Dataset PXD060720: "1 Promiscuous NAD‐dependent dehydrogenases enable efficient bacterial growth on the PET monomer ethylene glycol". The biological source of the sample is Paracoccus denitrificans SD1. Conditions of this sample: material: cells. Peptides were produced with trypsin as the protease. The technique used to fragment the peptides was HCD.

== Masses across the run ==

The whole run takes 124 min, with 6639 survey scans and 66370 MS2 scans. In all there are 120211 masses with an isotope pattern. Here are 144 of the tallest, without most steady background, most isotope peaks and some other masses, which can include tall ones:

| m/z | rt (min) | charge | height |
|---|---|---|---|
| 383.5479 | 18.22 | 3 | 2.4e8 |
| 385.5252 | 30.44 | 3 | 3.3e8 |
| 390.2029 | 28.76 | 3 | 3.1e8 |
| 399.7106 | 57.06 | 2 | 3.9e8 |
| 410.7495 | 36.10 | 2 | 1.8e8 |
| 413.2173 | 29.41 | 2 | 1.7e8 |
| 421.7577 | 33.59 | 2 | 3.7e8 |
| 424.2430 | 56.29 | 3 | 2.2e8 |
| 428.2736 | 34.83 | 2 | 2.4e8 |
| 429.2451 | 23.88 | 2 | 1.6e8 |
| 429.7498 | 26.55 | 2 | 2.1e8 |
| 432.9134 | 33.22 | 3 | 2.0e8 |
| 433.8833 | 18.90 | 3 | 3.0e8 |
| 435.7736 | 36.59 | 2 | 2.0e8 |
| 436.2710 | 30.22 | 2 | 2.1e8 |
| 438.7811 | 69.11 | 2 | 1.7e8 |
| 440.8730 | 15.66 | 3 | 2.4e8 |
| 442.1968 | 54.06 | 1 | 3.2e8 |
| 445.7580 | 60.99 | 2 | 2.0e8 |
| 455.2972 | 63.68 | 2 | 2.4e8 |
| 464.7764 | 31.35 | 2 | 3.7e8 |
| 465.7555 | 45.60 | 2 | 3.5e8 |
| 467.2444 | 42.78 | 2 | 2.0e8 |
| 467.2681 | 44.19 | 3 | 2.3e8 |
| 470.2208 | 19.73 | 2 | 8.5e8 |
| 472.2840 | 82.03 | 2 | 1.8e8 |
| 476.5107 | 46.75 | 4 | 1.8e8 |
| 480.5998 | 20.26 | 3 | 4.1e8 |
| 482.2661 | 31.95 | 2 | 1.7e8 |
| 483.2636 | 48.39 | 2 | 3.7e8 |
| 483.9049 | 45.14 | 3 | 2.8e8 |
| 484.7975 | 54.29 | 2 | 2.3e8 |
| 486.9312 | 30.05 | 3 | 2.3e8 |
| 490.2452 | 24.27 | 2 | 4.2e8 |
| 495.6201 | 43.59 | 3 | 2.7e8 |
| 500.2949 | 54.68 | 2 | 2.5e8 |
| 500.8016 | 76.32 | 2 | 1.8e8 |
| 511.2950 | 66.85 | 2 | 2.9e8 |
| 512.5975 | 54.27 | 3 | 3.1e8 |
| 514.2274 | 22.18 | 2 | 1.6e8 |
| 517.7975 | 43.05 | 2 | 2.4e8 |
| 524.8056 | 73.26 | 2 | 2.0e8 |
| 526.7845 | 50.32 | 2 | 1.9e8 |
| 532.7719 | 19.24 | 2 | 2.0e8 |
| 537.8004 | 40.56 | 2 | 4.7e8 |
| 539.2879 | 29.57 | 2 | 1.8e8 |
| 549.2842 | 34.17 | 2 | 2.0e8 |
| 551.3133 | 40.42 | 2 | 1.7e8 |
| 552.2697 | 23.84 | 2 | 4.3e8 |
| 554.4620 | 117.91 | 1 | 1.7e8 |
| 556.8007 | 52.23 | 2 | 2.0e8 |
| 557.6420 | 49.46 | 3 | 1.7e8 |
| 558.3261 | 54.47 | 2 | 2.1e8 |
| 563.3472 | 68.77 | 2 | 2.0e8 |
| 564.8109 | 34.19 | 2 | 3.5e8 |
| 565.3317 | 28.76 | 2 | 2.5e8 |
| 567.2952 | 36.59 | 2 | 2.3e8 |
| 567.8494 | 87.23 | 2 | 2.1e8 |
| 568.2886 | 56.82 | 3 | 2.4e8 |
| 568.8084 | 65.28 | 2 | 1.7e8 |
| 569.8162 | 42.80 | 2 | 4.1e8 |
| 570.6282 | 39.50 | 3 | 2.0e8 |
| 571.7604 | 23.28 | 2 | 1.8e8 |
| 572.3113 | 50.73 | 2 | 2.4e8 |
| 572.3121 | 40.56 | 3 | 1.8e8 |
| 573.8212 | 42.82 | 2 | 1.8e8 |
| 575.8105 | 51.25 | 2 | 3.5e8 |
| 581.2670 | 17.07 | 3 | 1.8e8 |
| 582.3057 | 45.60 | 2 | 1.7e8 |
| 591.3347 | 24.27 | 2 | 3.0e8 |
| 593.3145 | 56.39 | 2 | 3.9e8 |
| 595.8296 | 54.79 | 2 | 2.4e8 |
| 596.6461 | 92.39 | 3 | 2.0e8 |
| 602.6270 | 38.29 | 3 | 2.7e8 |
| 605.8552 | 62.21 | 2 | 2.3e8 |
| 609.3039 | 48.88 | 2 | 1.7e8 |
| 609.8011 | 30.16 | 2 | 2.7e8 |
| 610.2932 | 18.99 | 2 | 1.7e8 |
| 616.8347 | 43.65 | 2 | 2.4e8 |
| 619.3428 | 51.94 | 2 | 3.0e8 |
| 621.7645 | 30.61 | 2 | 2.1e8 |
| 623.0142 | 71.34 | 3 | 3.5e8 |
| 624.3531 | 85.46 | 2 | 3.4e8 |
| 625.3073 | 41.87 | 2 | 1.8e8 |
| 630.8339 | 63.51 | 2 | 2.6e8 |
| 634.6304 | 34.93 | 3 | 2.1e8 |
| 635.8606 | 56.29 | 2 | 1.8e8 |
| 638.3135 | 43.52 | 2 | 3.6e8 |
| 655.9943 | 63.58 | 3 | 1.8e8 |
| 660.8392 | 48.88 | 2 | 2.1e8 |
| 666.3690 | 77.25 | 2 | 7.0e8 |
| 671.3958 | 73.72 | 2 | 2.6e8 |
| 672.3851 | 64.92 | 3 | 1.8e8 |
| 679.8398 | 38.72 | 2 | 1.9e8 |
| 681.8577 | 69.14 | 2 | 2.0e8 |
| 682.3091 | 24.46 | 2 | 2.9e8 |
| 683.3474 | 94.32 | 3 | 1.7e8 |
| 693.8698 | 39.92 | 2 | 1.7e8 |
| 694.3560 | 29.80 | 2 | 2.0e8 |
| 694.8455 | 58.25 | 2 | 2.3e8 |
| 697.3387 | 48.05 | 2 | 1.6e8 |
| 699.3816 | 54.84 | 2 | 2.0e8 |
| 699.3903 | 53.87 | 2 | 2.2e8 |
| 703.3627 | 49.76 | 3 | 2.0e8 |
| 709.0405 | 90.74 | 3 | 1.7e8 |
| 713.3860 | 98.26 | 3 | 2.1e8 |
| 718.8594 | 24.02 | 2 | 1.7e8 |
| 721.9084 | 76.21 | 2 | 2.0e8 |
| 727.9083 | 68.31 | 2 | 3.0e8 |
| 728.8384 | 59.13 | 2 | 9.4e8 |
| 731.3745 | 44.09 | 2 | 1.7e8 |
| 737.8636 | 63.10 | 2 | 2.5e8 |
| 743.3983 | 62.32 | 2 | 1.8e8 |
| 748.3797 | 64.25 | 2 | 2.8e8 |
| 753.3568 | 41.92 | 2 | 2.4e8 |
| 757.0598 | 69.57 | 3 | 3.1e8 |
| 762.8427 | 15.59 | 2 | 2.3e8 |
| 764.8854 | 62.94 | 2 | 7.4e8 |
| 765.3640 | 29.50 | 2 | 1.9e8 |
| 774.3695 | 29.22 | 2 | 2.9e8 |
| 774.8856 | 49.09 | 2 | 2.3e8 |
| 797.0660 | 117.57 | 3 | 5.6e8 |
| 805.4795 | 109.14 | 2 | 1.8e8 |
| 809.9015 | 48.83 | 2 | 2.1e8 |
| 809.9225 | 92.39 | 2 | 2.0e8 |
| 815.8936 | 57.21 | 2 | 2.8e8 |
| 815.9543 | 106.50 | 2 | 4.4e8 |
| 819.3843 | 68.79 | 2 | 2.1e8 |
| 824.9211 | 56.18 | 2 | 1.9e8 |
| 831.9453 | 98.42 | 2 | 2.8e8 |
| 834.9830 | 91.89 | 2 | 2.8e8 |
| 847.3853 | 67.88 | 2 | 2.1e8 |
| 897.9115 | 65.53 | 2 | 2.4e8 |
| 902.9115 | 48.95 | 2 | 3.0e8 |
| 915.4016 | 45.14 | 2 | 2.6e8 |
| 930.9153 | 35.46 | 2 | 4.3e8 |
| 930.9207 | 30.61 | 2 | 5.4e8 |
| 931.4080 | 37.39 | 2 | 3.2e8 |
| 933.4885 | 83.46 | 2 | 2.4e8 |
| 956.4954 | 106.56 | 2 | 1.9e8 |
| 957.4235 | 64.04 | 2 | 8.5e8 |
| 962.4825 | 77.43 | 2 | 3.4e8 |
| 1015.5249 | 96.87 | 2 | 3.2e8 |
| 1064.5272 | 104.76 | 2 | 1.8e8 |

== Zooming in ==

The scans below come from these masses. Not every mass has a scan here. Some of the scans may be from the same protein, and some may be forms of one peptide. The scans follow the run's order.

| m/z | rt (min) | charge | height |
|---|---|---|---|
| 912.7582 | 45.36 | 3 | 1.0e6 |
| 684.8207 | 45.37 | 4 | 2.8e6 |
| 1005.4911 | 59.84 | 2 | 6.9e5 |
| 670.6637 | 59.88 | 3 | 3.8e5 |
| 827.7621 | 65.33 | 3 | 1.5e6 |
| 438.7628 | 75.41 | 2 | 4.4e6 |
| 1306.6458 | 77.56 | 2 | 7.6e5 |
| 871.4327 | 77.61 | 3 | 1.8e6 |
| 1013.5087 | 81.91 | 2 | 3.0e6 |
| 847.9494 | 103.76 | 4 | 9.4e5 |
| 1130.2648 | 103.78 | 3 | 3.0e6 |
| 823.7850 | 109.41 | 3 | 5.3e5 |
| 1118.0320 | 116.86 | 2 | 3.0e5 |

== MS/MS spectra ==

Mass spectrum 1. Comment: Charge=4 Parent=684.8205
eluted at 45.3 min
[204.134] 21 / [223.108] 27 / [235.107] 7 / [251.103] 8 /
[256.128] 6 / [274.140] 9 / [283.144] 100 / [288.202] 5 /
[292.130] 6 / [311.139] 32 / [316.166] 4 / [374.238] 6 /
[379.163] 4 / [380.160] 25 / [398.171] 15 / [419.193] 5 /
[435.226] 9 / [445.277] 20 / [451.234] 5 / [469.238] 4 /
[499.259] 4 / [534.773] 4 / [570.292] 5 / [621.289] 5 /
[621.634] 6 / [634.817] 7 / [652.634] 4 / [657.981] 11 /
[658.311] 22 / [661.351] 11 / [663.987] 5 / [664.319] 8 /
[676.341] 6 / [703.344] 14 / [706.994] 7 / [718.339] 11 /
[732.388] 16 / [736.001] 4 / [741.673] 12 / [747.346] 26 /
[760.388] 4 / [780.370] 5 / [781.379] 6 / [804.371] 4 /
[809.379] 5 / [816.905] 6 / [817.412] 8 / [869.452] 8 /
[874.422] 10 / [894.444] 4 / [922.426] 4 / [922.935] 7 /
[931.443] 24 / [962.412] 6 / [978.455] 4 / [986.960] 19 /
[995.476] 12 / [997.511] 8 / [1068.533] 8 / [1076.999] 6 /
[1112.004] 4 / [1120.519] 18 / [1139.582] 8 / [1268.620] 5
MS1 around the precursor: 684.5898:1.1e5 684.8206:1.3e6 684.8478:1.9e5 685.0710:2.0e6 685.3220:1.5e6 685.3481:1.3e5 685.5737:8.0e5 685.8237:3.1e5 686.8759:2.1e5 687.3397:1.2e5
Candidate: YFSVSYQNDNLHEAAGAHATDAGIGK, 99%
From: Amino acid/amide ABC transporter substrate-binding protein, HAAT family (Pden_5095, A1BCB1)
Fragment assignments:
204.134: y2
223.108: SY-CO internal
235.107: FS internal
251.103: SY internal
256.128: SVS-H2O internal
274.140: SVS internal
283.144: a2
292.130: YQ internal
311.139: b2
374.238: y4
379.163: SYQ internal
380.160: b3-H2O
398.171: b3
435.226: y9^2
445.277: y5
469.238: y15^3
499.259: y11^2
534.773: y12^2
570.292: y13^2
621.289: y19^3
634.817: y14^2
661.351: y7
663.987: y20^3
664.319: y20^3 isotope
703.344: y15^2
718.339: y21^3
732.388: y8
780.370: y23^3
809.379: y24^3
816.905: y17^2
817.412: y17^2 isotope
869.452: y9
874.422: y18^2
922.426: y19-H2O^2
922.935: y19-NH3^2
931.443: y19^2
986.960: y20-NH3^2
995.476: y20^2
997.511: y11
1068.533: y12
1076.999: y21^2
1112.004: y22-NH3^2
1120.519: y22^2
1139.582: y13
1268.620: y14

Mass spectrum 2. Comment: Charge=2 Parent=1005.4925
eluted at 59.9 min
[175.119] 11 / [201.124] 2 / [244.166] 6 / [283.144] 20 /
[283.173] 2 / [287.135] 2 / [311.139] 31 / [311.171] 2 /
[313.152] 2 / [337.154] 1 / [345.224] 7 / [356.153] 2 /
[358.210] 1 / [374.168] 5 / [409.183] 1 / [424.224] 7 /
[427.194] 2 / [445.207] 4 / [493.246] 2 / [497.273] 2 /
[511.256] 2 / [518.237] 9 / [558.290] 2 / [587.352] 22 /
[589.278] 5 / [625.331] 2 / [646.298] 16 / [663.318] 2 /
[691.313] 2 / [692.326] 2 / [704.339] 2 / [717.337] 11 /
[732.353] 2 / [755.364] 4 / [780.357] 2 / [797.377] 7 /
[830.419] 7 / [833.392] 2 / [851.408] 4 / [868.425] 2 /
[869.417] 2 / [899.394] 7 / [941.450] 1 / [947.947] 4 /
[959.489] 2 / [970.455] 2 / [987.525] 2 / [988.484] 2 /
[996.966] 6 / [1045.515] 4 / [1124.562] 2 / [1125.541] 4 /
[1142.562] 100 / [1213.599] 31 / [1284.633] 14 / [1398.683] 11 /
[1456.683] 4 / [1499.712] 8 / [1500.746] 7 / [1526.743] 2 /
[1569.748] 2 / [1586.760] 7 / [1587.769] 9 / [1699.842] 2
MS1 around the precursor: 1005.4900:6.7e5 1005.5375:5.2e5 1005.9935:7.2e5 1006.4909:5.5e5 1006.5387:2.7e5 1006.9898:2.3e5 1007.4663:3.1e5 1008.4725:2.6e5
Candidate: FYLSTNAAPSQLAGAGCNPK, 90%
From: Amino acid/amide ABC transporter substrate-binding protein, HAAT family (Pden_5095, A1BCB1)
Fragment assignments:
201.124: LS internal
244.166: y2
283.144: a2
287.135: TNA internal
311.139: b2
313.152: PSQ internal
358.210: y3
374.168: STNA internal
424.224: b3
493.246: b4-H2O
497.273: PSQLA internal
511.256: b4
518.237: y5
589.278: y6
646.298: y7
717.337: y8
780.357: b7-NH3
797.377: b7
830.419: y9
868.425: b8
941.450: y10-NH3
996.966: precursor-NH3^2
1045.515: y11
1124.562: y12-H2O
1125.541: y12-NH3
1142.562: y12
1213.599: y13
1284.633: y14
1398.683: y15
1499.712: y16
1569.748: y17-NH3
1586.760: y17
1587.769: y17 isotope
1699.842: y18

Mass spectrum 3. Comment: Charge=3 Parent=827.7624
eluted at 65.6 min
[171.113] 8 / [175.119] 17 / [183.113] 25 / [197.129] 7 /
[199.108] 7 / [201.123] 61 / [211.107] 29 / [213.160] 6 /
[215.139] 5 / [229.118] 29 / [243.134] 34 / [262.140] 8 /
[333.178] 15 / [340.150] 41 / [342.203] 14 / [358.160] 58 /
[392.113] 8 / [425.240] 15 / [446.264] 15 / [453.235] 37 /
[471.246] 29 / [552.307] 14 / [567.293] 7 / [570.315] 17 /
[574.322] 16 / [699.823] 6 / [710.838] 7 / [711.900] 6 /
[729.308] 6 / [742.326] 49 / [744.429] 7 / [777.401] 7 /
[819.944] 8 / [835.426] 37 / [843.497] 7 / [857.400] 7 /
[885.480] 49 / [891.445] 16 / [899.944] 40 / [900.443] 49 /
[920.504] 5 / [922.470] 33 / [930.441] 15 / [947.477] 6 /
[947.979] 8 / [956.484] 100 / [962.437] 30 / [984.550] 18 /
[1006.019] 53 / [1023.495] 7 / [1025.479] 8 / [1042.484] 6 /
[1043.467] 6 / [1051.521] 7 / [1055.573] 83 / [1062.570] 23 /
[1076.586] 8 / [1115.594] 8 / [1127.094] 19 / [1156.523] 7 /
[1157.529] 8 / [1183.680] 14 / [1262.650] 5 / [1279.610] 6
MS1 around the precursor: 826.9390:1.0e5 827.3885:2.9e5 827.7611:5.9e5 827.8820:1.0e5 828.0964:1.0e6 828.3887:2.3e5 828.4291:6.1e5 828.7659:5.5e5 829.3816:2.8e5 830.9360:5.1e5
Candidate: EVELVIEDDQQKPDVAVQIADK, 99%
From: Amino acid/amide ABC transporter substrate-binding protein, HAAT family (Pden_5095, A1BCB1)
Fragment assignments:
171.113: VA internal
201.123: a2
211.107: b2-H2O
213.160: LV internal
215.139: EL-CO internal
229.118: b2
243.134: EL internal
262.140: y2
333.178: y3
340.150: b3-H2O
342.203: VEL internal
358.160: b3
446.264: y4
453.235: b4-H2O
471.246: b4
552.307: b5-H2O
570.315: b5
574.322: y5
744.429: y7
835.426: y15^2
843.497: y8
891.445: y16-NH3^2
899.944: y16^2
900.443: y16^2 isotope
947.477: y17-H2O^2
947.979: y17-NH3^2
956.484: y17^2
1006.019: y18^2
1042.484: b9
1055.573: y10
1062.570: y19^2
1127.094: y20^2
1183.680: y11

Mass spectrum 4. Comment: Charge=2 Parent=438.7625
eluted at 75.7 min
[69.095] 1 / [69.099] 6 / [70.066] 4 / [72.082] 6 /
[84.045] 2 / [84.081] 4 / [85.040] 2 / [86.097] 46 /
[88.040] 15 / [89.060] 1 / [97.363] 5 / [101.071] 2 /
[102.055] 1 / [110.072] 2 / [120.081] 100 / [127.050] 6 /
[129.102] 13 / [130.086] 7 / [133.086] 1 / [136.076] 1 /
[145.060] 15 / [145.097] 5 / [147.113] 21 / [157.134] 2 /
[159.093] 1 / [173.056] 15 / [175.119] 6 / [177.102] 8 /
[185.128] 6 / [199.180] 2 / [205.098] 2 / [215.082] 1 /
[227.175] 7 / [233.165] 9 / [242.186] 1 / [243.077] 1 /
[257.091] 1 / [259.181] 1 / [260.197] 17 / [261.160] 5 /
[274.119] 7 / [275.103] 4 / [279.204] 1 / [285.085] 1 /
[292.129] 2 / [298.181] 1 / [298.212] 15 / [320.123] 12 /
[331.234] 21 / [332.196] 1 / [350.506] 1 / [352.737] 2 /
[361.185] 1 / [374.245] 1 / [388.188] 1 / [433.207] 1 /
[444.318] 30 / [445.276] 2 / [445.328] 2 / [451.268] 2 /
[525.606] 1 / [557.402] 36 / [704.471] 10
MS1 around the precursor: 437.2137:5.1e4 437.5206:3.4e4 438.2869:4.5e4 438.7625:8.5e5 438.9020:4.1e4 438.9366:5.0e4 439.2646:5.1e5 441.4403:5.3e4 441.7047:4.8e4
Candidate: DGFLLALK, 99%
From: Amino acid/amide ABC transporter substrate-binding protein, HAAT family (Pden_5095, A1BCB1)
Fragment assignments:
84.081: imm K-NH3
86.097: imm L/I
88.040: a1
120.081: imm F
129.102: y1-H2O
130.086: y1-NH3
145.060: a2
147.113: y1
157.134: LA-CO internal
173.056: b2
177.102: GF-CO internal
185.128: LA internal
199.180: LL-CO internal
205.098: GF internal
227.175: LL internal
233.165: FL-CO internal
242.186: y2-H2O
260.197: y2
261.160: FL internal
279.204: y5^2
292.129: a3
298.212: LLA internal
320.123: b3
331.234: y3
352.737: y6^2
374.245: FLL internal
433.207: b4
444.318: y4
557.402: y5
704.471: y6

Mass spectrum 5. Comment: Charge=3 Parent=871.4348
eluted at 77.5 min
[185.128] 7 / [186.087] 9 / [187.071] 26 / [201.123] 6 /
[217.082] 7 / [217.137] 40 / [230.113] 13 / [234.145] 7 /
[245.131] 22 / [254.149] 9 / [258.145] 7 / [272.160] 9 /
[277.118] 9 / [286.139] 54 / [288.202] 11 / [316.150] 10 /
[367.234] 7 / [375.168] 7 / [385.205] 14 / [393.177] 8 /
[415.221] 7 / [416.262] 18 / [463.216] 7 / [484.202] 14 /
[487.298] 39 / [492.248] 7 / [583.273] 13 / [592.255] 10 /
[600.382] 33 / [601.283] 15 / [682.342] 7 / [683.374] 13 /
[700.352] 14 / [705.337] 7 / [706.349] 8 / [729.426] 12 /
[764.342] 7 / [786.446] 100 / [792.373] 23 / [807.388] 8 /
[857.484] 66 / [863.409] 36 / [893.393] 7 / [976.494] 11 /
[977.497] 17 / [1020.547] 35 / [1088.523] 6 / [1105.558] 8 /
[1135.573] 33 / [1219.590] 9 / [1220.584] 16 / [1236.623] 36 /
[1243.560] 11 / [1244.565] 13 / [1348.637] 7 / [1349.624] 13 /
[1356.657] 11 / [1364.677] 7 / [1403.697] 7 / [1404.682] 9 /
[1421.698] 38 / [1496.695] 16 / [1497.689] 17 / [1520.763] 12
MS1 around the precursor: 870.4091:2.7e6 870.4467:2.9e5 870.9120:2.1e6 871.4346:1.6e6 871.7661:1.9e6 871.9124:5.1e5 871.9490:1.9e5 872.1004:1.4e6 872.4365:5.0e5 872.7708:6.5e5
Candidate: GEVVSEVYTQVGQTDYAGEIAQIR, 99%
From: Amino acid/amide ABC transporter substrate-binding protein, HAAT family (Pden_5095, A1BCB1)
Fragment assignments:
185.128: IA internal
186.087: GQ internal
187.071: b2
217.082: SE internal
230.113: TQ internal
258.145: a3
286.139: b3
288.202: y2
316.150: VSE internal
375.168: YTQ-H2O internal
385.205: b4
393.177: YTQ internal
415.221: EVVS internal
416.262: y3
487.298: y4
492.248: VYTQ internal
583.273: b6-H2O
600.382: y5
601.283: b6
682.342: b7-H2O
700.352: b7
729.426: y6
786.446: y7
857.484: y8
863.409: b8
1020.547: y9
1135.573: y10
1219.590: y11-NH3
1236.623: y11
1364.677: y12
1403.697: y13-H2O
1404.682: y13-NH3
1421.698: y13
1520.763: y14
Another precursor seems to contribute: MIFEDQLASLENDSK, 2+, precursor 870.41. Ions: y2 234.145, b2 245.131, y4 463.216, y5 592.255, y6 705.337, y7 792.373, y9 976.494

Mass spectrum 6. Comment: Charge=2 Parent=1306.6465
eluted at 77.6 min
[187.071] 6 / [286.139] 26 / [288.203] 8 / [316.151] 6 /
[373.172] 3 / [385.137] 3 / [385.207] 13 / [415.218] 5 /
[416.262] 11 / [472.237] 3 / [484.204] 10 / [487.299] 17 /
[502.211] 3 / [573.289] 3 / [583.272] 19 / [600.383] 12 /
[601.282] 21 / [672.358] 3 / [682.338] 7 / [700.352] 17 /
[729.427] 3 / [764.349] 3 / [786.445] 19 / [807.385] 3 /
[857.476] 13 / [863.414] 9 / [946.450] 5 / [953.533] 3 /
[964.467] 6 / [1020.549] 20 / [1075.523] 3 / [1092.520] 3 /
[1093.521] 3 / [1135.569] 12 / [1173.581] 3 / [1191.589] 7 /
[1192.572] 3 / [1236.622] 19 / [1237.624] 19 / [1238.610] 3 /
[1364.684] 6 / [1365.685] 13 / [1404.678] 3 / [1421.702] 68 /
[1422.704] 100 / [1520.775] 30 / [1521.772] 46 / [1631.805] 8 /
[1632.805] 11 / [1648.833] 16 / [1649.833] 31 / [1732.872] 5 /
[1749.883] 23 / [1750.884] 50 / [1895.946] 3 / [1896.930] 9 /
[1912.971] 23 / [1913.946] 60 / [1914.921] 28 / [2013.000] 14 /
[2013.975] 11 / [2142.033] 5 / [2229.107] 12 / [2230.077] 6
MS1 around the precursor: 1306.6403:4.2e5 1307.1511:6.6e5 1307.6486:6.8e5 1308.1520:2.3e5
Same neutral mass as scan 5, in a different charge state and at about the same time. The peaks in common include that scan's y7, y8, y9, y10, y11, y12, y13 and y14.
Candidate: GEVVSEVYTQVGQTDYAGEIAQIR, 99%
From: Amino acid/amide ABC transporter substrate-binding protein, HAAT family (Pden_5095, A1BCB1)
Fragment assignments:
187.071: b2
286.139: b3
288.203: y2
316.151: VSE internal
385.207: b4
415.218: EVVS internal
416.262: y3
472.237: b5
487.299: y4
573.289: a6
583.272: b6-H2O
600.383: y5
601.282: b6
672.358: a7
682.338: b7-H2O
700.352: b7
729.427: y6
786.445: y7
857.476: y8
863.414: b8
946.450: b9-H2O
964.467: b9
1020.549: y9
1092.520: b10
1093.521: b10 isotope
1135.569: y10
1173.581: b11-H2O
1191.589: b11
1236.622: y11
1237.624: y11 isotope
1364.684: y12
1404.678: y13-NH3
1421.702: y13
1422.704: y13 isotope
1520.775: y14
1521.772: y14 isotope
1631.805: y15-NH3
1632.805: y15-NH3 isotope
1648.833: y15
1649.833: y15 isotope
1749.883: y16

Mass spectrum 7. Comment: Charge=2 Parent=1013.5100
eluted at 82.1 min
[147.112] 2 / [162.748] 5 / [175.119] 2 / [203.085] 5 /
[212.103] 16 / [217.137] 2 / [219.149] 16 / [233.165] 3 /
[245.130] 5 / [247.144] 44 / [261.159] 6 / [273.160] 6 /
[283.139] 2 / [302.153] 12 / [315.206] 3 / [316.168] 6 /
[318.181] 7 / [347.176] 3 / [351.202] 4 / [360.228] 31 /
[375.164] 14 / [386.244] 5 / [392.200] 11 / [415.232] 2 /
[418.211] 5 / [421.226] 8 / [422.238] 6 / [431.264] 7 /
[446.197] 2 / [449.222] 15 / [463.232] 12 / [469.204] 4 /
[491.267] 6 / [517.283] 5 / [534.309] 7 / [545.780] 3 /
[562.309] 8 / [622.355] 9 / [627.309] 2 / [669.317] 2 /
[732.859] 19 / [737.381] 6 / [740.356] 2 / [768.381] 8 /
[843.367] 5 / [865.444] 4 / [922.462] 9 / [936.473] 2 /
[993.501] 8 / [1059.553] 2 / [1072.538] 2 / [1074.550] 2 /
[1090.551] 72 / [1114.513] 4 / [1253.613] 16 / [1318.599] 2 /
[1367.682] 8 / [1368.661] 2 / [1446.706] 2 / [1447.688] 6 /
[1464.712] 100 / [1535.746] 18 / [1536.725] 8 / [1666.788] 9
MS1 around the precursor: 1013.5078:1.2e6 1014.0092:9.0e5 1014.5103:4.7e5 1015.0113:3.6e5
Candidate: VFIMAPNYPAGQDSLAGFK, 99%
From: Amino acid/amide ABC transporter substrate-binding protein, HAAT family (Pden_5095, A1BCB1)
Fragment assignments:
147.112: y1
203.085: MA internal
212.103: PN internal
217.137: IM-CO internal
219.149: a2
233.165: FI-CO internal
245.130: IM internal
247.144: b2
261.159: FI internal
283.139: APN internal
316.168: IMA internal
351.202: y3
360.228: b3
375.164: PNY internal
392.200: FIM internal
422.238: y4
469.204: PAGQD internal
491.267: b4
534.309: a5
545.780: y11^2
562.309: b5
622.355: y6
627.309: y12^2
732.859: y14^2
737.381: y7
768.381: y15^2
865.444: y8
922.462: y9
936.473: b8
993.501: y10
1072.538: y11-H2O
1090.551: y11
1253.613: y12
1446.706: y14-H2O
1447.688: y14-NH3
1464.712: y14
1535.746: y15
1666.788: y16

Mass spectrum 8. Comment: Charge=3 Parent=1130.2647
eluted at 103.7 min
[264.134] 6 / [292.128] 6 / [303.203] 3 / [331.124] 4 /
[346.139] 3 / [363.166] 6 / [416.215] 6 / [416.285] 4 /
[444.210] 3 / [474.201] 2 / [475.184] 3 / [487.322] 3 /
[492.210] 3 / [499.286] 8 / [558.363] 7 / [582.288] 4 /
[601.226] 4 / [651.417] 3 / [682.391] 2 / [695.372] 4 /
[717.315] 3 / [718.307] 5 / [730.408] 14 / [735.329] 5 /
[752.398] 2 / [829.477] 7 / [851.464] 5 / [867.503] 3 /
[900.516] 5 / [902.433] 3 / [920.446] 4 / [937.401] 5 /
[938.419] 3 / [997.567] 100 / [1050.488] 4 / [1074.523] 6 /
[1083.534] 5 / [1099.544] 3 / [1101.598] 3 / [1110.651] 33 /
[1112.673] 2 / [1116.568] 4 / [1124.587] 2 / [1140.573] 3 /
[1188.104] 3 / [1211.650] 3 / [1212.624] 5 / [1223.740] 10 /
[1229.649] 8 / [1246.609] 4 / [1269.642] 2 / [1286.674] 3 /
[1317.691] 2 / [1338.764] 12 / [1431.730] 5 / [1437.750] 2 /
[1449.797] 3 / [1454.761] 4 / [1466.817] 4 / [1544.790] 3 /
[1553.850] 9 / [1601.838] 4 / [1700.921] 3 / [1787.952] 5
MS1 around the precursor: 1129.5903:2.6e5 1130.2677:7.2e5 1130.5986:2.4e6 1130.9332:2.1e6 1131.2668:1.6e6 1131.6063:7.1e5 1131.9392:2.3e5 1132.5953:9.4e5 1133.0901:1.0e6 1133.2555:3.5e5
Candidate: QYAESGVGKPVIGPAFSFSQDILPAVGDAALGVK, 99%
From: Amino acid/amide ABC transporter substrate-binding protein, HAAT family (Pden_5095, A1BCB1)
Fragment assignments:
264.134: a2
292.128: b2
303.203: y3
331.124: SQD internal
346.139: b3-NH3
363.166: b3
416.285: y4
444.210: SQDI internal
474.201: b4-H2O
475.184: b4-NH3
487.322: y5
492.210: b4
499.286: y11^2
558.363: y6
717.315: b7-H2O
718.307: b7-NH3
730.408: y8
735.329: b7
829.477: y9
900.516: y10
902.433: b9-H2O
920.446: b9
997.567: y11
1074.523: b21-H2O^2
1083.534: b21^2
1099.544: b11-NH3
1110.651: y12
1116.568: b11
1124.587: precursor-NH3^3
1188.104: b23-NH3^2
1211.650: b12-H2O
1212.624: b12-NH3
1223.740: y13
1229.649: b12
1269.642: b13-NH3
1286.674: b13
1338.764: y14
1449.797: y15-NH3
1454.761: b15
1466.817: y15
1553.850: y16
1601.838: b16
1700.921: y17
1787.952: y18

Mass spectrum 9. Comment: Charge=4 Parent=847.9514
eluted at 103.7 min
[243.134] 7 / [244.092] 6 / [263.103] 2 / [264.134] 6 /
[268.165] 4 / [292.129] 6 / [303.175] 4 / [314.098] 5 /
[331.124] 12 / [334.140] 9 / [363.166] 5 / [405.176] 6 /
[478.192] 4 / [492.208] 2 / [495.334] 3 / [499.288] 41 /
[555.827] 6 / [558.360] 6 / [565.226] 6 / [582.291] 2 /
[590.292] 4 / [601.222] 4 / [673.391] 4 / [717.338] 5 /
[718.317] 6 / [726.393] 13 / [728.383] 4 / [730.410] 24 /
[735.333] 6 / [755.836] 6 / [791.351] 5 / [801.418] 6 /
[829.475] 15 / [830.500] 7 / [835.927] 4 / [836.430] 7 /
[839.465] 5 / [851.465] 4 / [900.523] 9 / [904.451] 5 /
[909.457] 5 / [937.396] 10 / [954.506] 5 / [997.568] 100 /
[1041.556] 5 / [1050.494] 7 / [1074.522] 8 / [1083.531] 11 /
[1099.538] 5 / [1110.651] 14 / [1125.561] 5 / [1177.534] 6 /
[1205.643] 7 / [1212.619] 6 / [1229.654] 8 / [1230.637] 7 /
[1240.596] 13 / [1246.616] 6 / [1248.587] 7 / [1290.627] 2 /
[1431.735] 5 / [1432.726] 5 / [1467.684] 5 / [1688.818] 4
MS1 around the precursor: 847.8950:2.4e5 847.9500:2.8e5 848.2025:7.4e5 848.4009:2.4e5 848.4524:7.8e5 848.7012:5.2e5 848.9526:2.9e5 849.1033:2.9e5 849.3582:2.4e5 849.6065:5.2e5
The same neutral mass as scan 8, at another charge and at about the same time. Recurring here: that scan's b21^2, y6, y8, y9, y10, y11, y11^2 and y12.
Candidate: QYAESGVGKPVIGPAFSFSQDILPAVGDAALGVK, 90%
From: Amino acid/amide ABC transporter substrate-binding protein, HAAT family (Pden_5095, A1BCB1)
Fragment assignments:
244.092: QD internal
264.134: a2
268.165: IGP internal
292.129: b2
331.124: SQD internal
363.166: b3
478.192: FSQD internal
492.208: b4
499.288: y11^2
555.827: y12^2
558.360: y6
673.391: y7
730.410: y8
735.333: b7
801.418: b16^2
829.475: y9
835.927: b17-H2O^2
836.430: b17-NH3^2
900.523: y10
909.457: b18-H2O^2
997.568: y11
1074.522: b21-H2O^2
1083.531: b21^2
1099.538: b11-NH3
1110.651: y12
1212.619: b12-NH3
1229.654: b12

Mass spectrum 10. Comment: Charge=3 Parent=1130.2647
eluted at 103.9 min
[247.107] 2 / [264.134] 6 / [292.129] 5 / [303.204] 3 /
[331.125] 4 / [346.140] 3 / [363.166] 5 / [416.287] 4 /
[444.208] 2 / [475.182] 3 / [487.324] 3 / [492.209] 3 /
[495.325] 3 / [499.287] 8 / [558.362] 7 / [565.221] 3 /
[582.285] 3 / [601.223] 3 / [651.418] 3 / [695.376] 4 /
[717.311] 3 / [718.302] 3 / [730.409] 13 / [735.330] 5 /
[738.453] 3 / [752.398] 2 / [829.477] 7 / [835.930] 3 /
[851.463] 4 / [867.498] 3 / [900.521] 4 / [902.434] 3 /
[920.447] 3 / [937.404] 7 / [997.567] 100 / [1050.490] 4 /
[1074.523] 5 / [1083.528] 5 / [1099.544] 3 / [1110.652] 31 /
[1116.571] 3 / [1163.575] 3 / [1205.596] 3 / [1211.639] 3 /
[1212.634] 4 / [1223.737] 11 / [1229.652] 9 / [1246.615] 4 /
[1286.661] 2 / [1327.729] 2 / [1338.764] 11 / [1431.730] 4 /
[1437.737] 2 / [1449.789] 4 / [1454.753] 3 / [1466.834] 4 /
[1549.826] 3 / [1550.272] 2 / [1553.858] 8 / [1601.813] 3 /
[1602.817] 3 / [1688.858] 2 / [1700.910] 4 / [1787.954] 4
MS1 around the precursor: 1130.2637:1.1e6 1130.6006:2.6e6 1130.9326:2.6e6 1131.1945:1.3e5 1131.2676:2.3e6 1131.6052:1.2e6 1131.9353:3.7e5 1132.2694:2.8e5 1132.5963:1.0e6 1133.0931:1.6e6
Same precursor as scan 8 and at about the same time. Shared peaks include scan 8's y11, y11^2, y12, y13, y14, y16, y17 and y18.
Candidate: QYAESGVGKPVIGPAFSFSQDILPAVGDAALGVK, 99%
From: Amino acid/amide ABC transporter substrate-binding protein, HAAT family (Pden_5095, A1BCB1)
Fragment assignments:
264.134: a2
292.129: b2
303.204: y3
331.125: SQD internal
346.140: b3-NH3
363.166: b3
416.287: y4
444.208: SQDI internal
475.182: b4-NH3
487.324: y5
492.209: b4
499.287: y11^2
558.362: y6
718.302: b7-NH3
730.409: y8
735.330: b7
829.477: y9
835.930: b17-H2O^2
900.521: y10
902.434: b9-H2O
920.447: b9
997.567: y11
1074.523: b21-H2O^2
1083.528: b21^2
1099.544: b11-NH3
1110.652: y12
1116.571: b11
1211.639: b12-H2O
1212.634: b12-NH3
1223.737: y13
1229.652: b12
1327.729: y27^2
1338.764: y14
1437.737: b15-NH3
1449.789: y15-NH3
1454.753: b15
1553.858: y16
1688.858: b17
1700.910: y17
1787.954: y18

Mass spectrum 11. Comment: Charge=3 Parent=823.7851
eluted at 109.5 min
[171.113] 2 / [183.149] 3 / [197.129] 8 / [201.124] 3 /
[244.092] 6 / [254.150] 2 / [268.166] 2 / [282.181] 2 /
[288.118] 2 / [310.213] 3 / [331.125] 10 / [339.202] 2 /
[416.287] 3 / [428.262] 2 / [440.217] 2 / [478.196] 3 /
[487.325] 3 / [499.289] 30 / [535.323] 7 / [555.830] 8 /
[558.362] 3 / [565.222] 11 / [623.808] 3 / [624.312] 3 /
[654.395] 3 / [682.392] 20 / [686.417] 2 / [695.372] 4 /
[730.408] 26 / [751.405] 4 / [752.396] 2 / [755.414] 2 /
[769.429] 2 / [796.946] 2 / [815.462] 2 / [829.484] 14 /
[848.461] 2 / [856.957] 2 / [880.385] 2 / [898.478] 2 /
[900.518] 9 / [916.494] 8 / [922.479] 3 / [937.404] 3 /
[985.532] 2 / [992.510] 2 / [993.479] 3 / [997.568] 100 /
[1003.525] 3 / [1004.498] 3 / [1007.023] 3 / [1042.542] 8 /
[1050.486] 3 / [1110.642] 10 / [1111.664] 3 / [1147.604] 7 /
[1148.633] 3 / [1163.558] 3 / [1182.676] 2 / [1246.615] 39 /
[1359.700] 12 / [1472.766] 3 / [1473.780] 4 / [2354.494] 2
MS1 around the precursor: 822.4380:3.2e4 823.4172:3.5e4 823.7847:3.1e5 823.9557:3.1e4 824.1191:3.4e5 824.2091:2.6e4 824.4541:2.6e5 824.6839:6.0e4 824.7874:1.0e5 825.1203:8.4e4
Relative to scan 8, this peptide measures about 919.44 Da lighter. The peaks in common include scan 8's y5, y6, y8, y9, y10, y11, y11^2 and y12. Shifted by that mass: that scan's b11 to 197.129 (b2 here), b12 to 310.213 (b3 here), b15 to 535.323 (b6 here), b16 to 682.392 (b7 here).
Candidate: PVIGPAFSFSQDILPAVGDAALGVK, 99%
From: Amino acid/amide ABC transporter substrate-binding protein, HAAT family (Pden_5095, A1BCB1)
Fragment assignments:
171.113: IG internal
197.129: b2
244.092: QD internal
268.166: IGP internal
282.181: LPA internal
310.213: b3
331.125: SQD internal
339.202: IGPA internal
416.287: y4
440.217: PAVGD internal
478.196: FSQD internal
487.325: y5
499.289: y11^2
535.323: b6
555.830: y12^2
558.362: y6
654.395: a7
682.392: b7
730.408: y8
769.429: b8
829.484: y9
898.478: b9-H2O
900.518: y10
916.494: b9
997.568: y11
1003.525: b10
1110.642: y12
1246.615: b12
1359.700: b13
1472.766: b14
1473.780: b14 isotope

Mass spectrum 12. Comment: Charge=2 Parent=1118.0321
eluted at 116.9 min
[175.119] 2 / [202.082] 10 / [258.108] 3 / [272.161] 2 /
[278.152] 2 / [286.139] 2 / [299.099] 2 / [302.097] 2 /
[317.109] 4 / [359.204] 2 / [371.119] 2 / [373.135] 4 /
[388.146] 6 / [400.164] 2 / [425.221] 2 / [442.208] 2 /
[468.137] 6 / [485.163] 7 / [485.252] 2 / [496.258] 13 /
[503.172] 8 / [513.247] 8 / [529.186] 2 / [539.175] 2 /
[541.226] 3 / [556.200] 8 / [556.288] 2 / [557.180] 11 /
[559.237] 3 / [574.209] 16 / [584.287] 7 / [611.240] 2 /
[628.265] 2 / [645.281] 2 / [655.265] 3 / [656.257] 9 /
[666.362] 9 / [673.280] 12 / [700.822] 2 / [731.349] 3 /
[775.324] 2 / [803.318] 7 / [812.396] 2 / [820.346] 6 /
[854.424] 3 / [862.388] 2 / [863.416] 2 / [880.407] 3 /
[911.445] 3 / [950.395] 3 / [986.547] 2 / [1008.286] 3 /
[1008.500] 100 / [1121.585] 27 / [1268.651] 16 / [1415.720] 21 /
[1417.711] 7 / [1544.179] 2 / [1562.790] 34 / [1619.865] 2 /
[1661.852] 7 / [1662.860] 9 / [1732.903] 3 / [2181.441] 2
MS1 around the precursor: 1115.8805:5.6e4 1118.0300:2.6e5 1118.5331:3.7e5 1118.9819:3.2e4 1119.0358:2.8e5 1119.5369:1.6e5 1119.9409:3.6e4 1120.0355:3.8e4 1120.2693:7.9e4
Candidate: NSDADAVFFFLPGGMGIAFMK, 99%
From: Amino acid/amide ABC transporter substrate-binding protein, HAAT family (Pden_5095, A1BCB1)
Fragment assignments:
202.082: b2
258.108: ADA internal
278.152: y2
286.139: DAV internal
299.099: b3-H2O
302.097: DAD internal
317.109: b3
371.119: b4-NH3
373.135: DADA internal
388.146: b4
400.164: PGGMG internal
425.221: y3
442.208: FFF internal
485.163: b5-H2O
496.258: y4
503.172: b5
513.247: PGGMGI internal
556.200: b6-H2O
557.180: b6-NH3
574.209: b6
645.281: a7
655.265: b7-H2O
656.257: b7-NH3
666.362: y6
673.280: b7
803.318: b8-NH3
820.346: b8
854.424: y8
911.445: y9
950.395: b9-NH3
1008.500: y10
1121.585: y11
1268.651: y12
1415.720: y13
1562.790: y14
1661.852: y15
1662.860: y15 isotope
1732.903: y16

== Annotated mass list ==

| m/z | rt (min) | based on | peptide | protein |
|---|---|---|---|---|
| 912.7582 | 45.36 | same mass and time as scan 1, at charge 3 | YFSVSYQNDNLHEAAGAHATDAGIGK | Amino acid/amide ABC transporter substrate-binding protein, HAAT family (A1BCB1) |
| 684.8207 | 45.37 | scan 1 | YFSVSYQNDNLHEAAGAHATDAGIGK | Amino acid/amide ABC transporter substrate-binding protein, HAAT family (A1BCB1) |
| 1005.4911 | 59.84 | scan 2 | FYLSTNAAPSQLAGAGCNPK | Amino acid/amide ABC transporter substrate-binding protein, HAAT family (A1BCB1) |
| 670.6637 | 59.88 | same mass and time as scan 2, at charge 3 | FYLSTNAAPSQLAGAGCNPK | Amino acid/amide ABC transporter substrate-binding protein, HAAT family (A1BCB1) |
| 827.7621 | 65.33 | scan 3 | EVELVIEDDQQKPDVAVQIADK | Amino acid/amide ABC transporter substrate-binding protein, HAAT family (A1BCB1) |
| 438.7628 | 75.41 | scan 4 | DGFLLALK | Amino acid/amide ABC transporter substrate-binding protein, HAAT family (A1BCB1) |
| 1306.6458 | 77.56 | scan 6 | GEVVSEVYTQVGQTDYAGEIAQIR | Amino acid/amide ABC transporter substrate-binding protein, HAAT family (A1BCB1) |
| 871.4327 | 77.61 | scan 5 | GEVVSEVYTQVGQTDYAGEIAQIR | Amino acid/amide ABC transporter substrate-binding protein, HAAT family (A1BCB1) |
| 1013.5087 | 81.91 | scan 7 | VFIMAPNYPAGQDSLAGFK | Amino acid/amide ABC transporter substrate-binding protein, HAAT family (A1BCB1) |
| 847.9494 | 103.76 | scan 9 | QYAESGVGKPVIGPAFSFSQDILPAVGDAALGVK | Amino acid/amide ABC transporter substrate-binding protein, HAAT family (A1BCB1) |
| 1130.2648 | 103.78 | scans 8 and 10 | QYAESGVGKPVIGPAFSFSQDILPAVGDAALGVK | Amino acid/amide ABC transporter substrate-binding protein, HAAT family (A1BCB1) |
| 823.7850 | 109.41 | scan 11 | PVIGPAFSFSQDILPAVGDAALGVK | Amino acid/amide ABC transporter substrate-binding protein, HAAT family (A1BCB1) |
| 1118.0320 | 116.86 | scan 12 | NSDADAVFFFLPGGMGIAFMK | Amino acid/amide ABC transporter substrate-binding protein, HAAT family (A1BCB1) |

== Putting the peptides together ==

- Scans 1, 2, 3, 4, 5, 6, 7, 8, 9, 10, 11 and 12: 9 peptides of Amino acid/amide ABC transporter substrate-binding protein, HAAT family (Pden_5095, A1BCB1). These scans cover residues 46-53, 61-82, 114-178 and 183-261 of its 381 residues.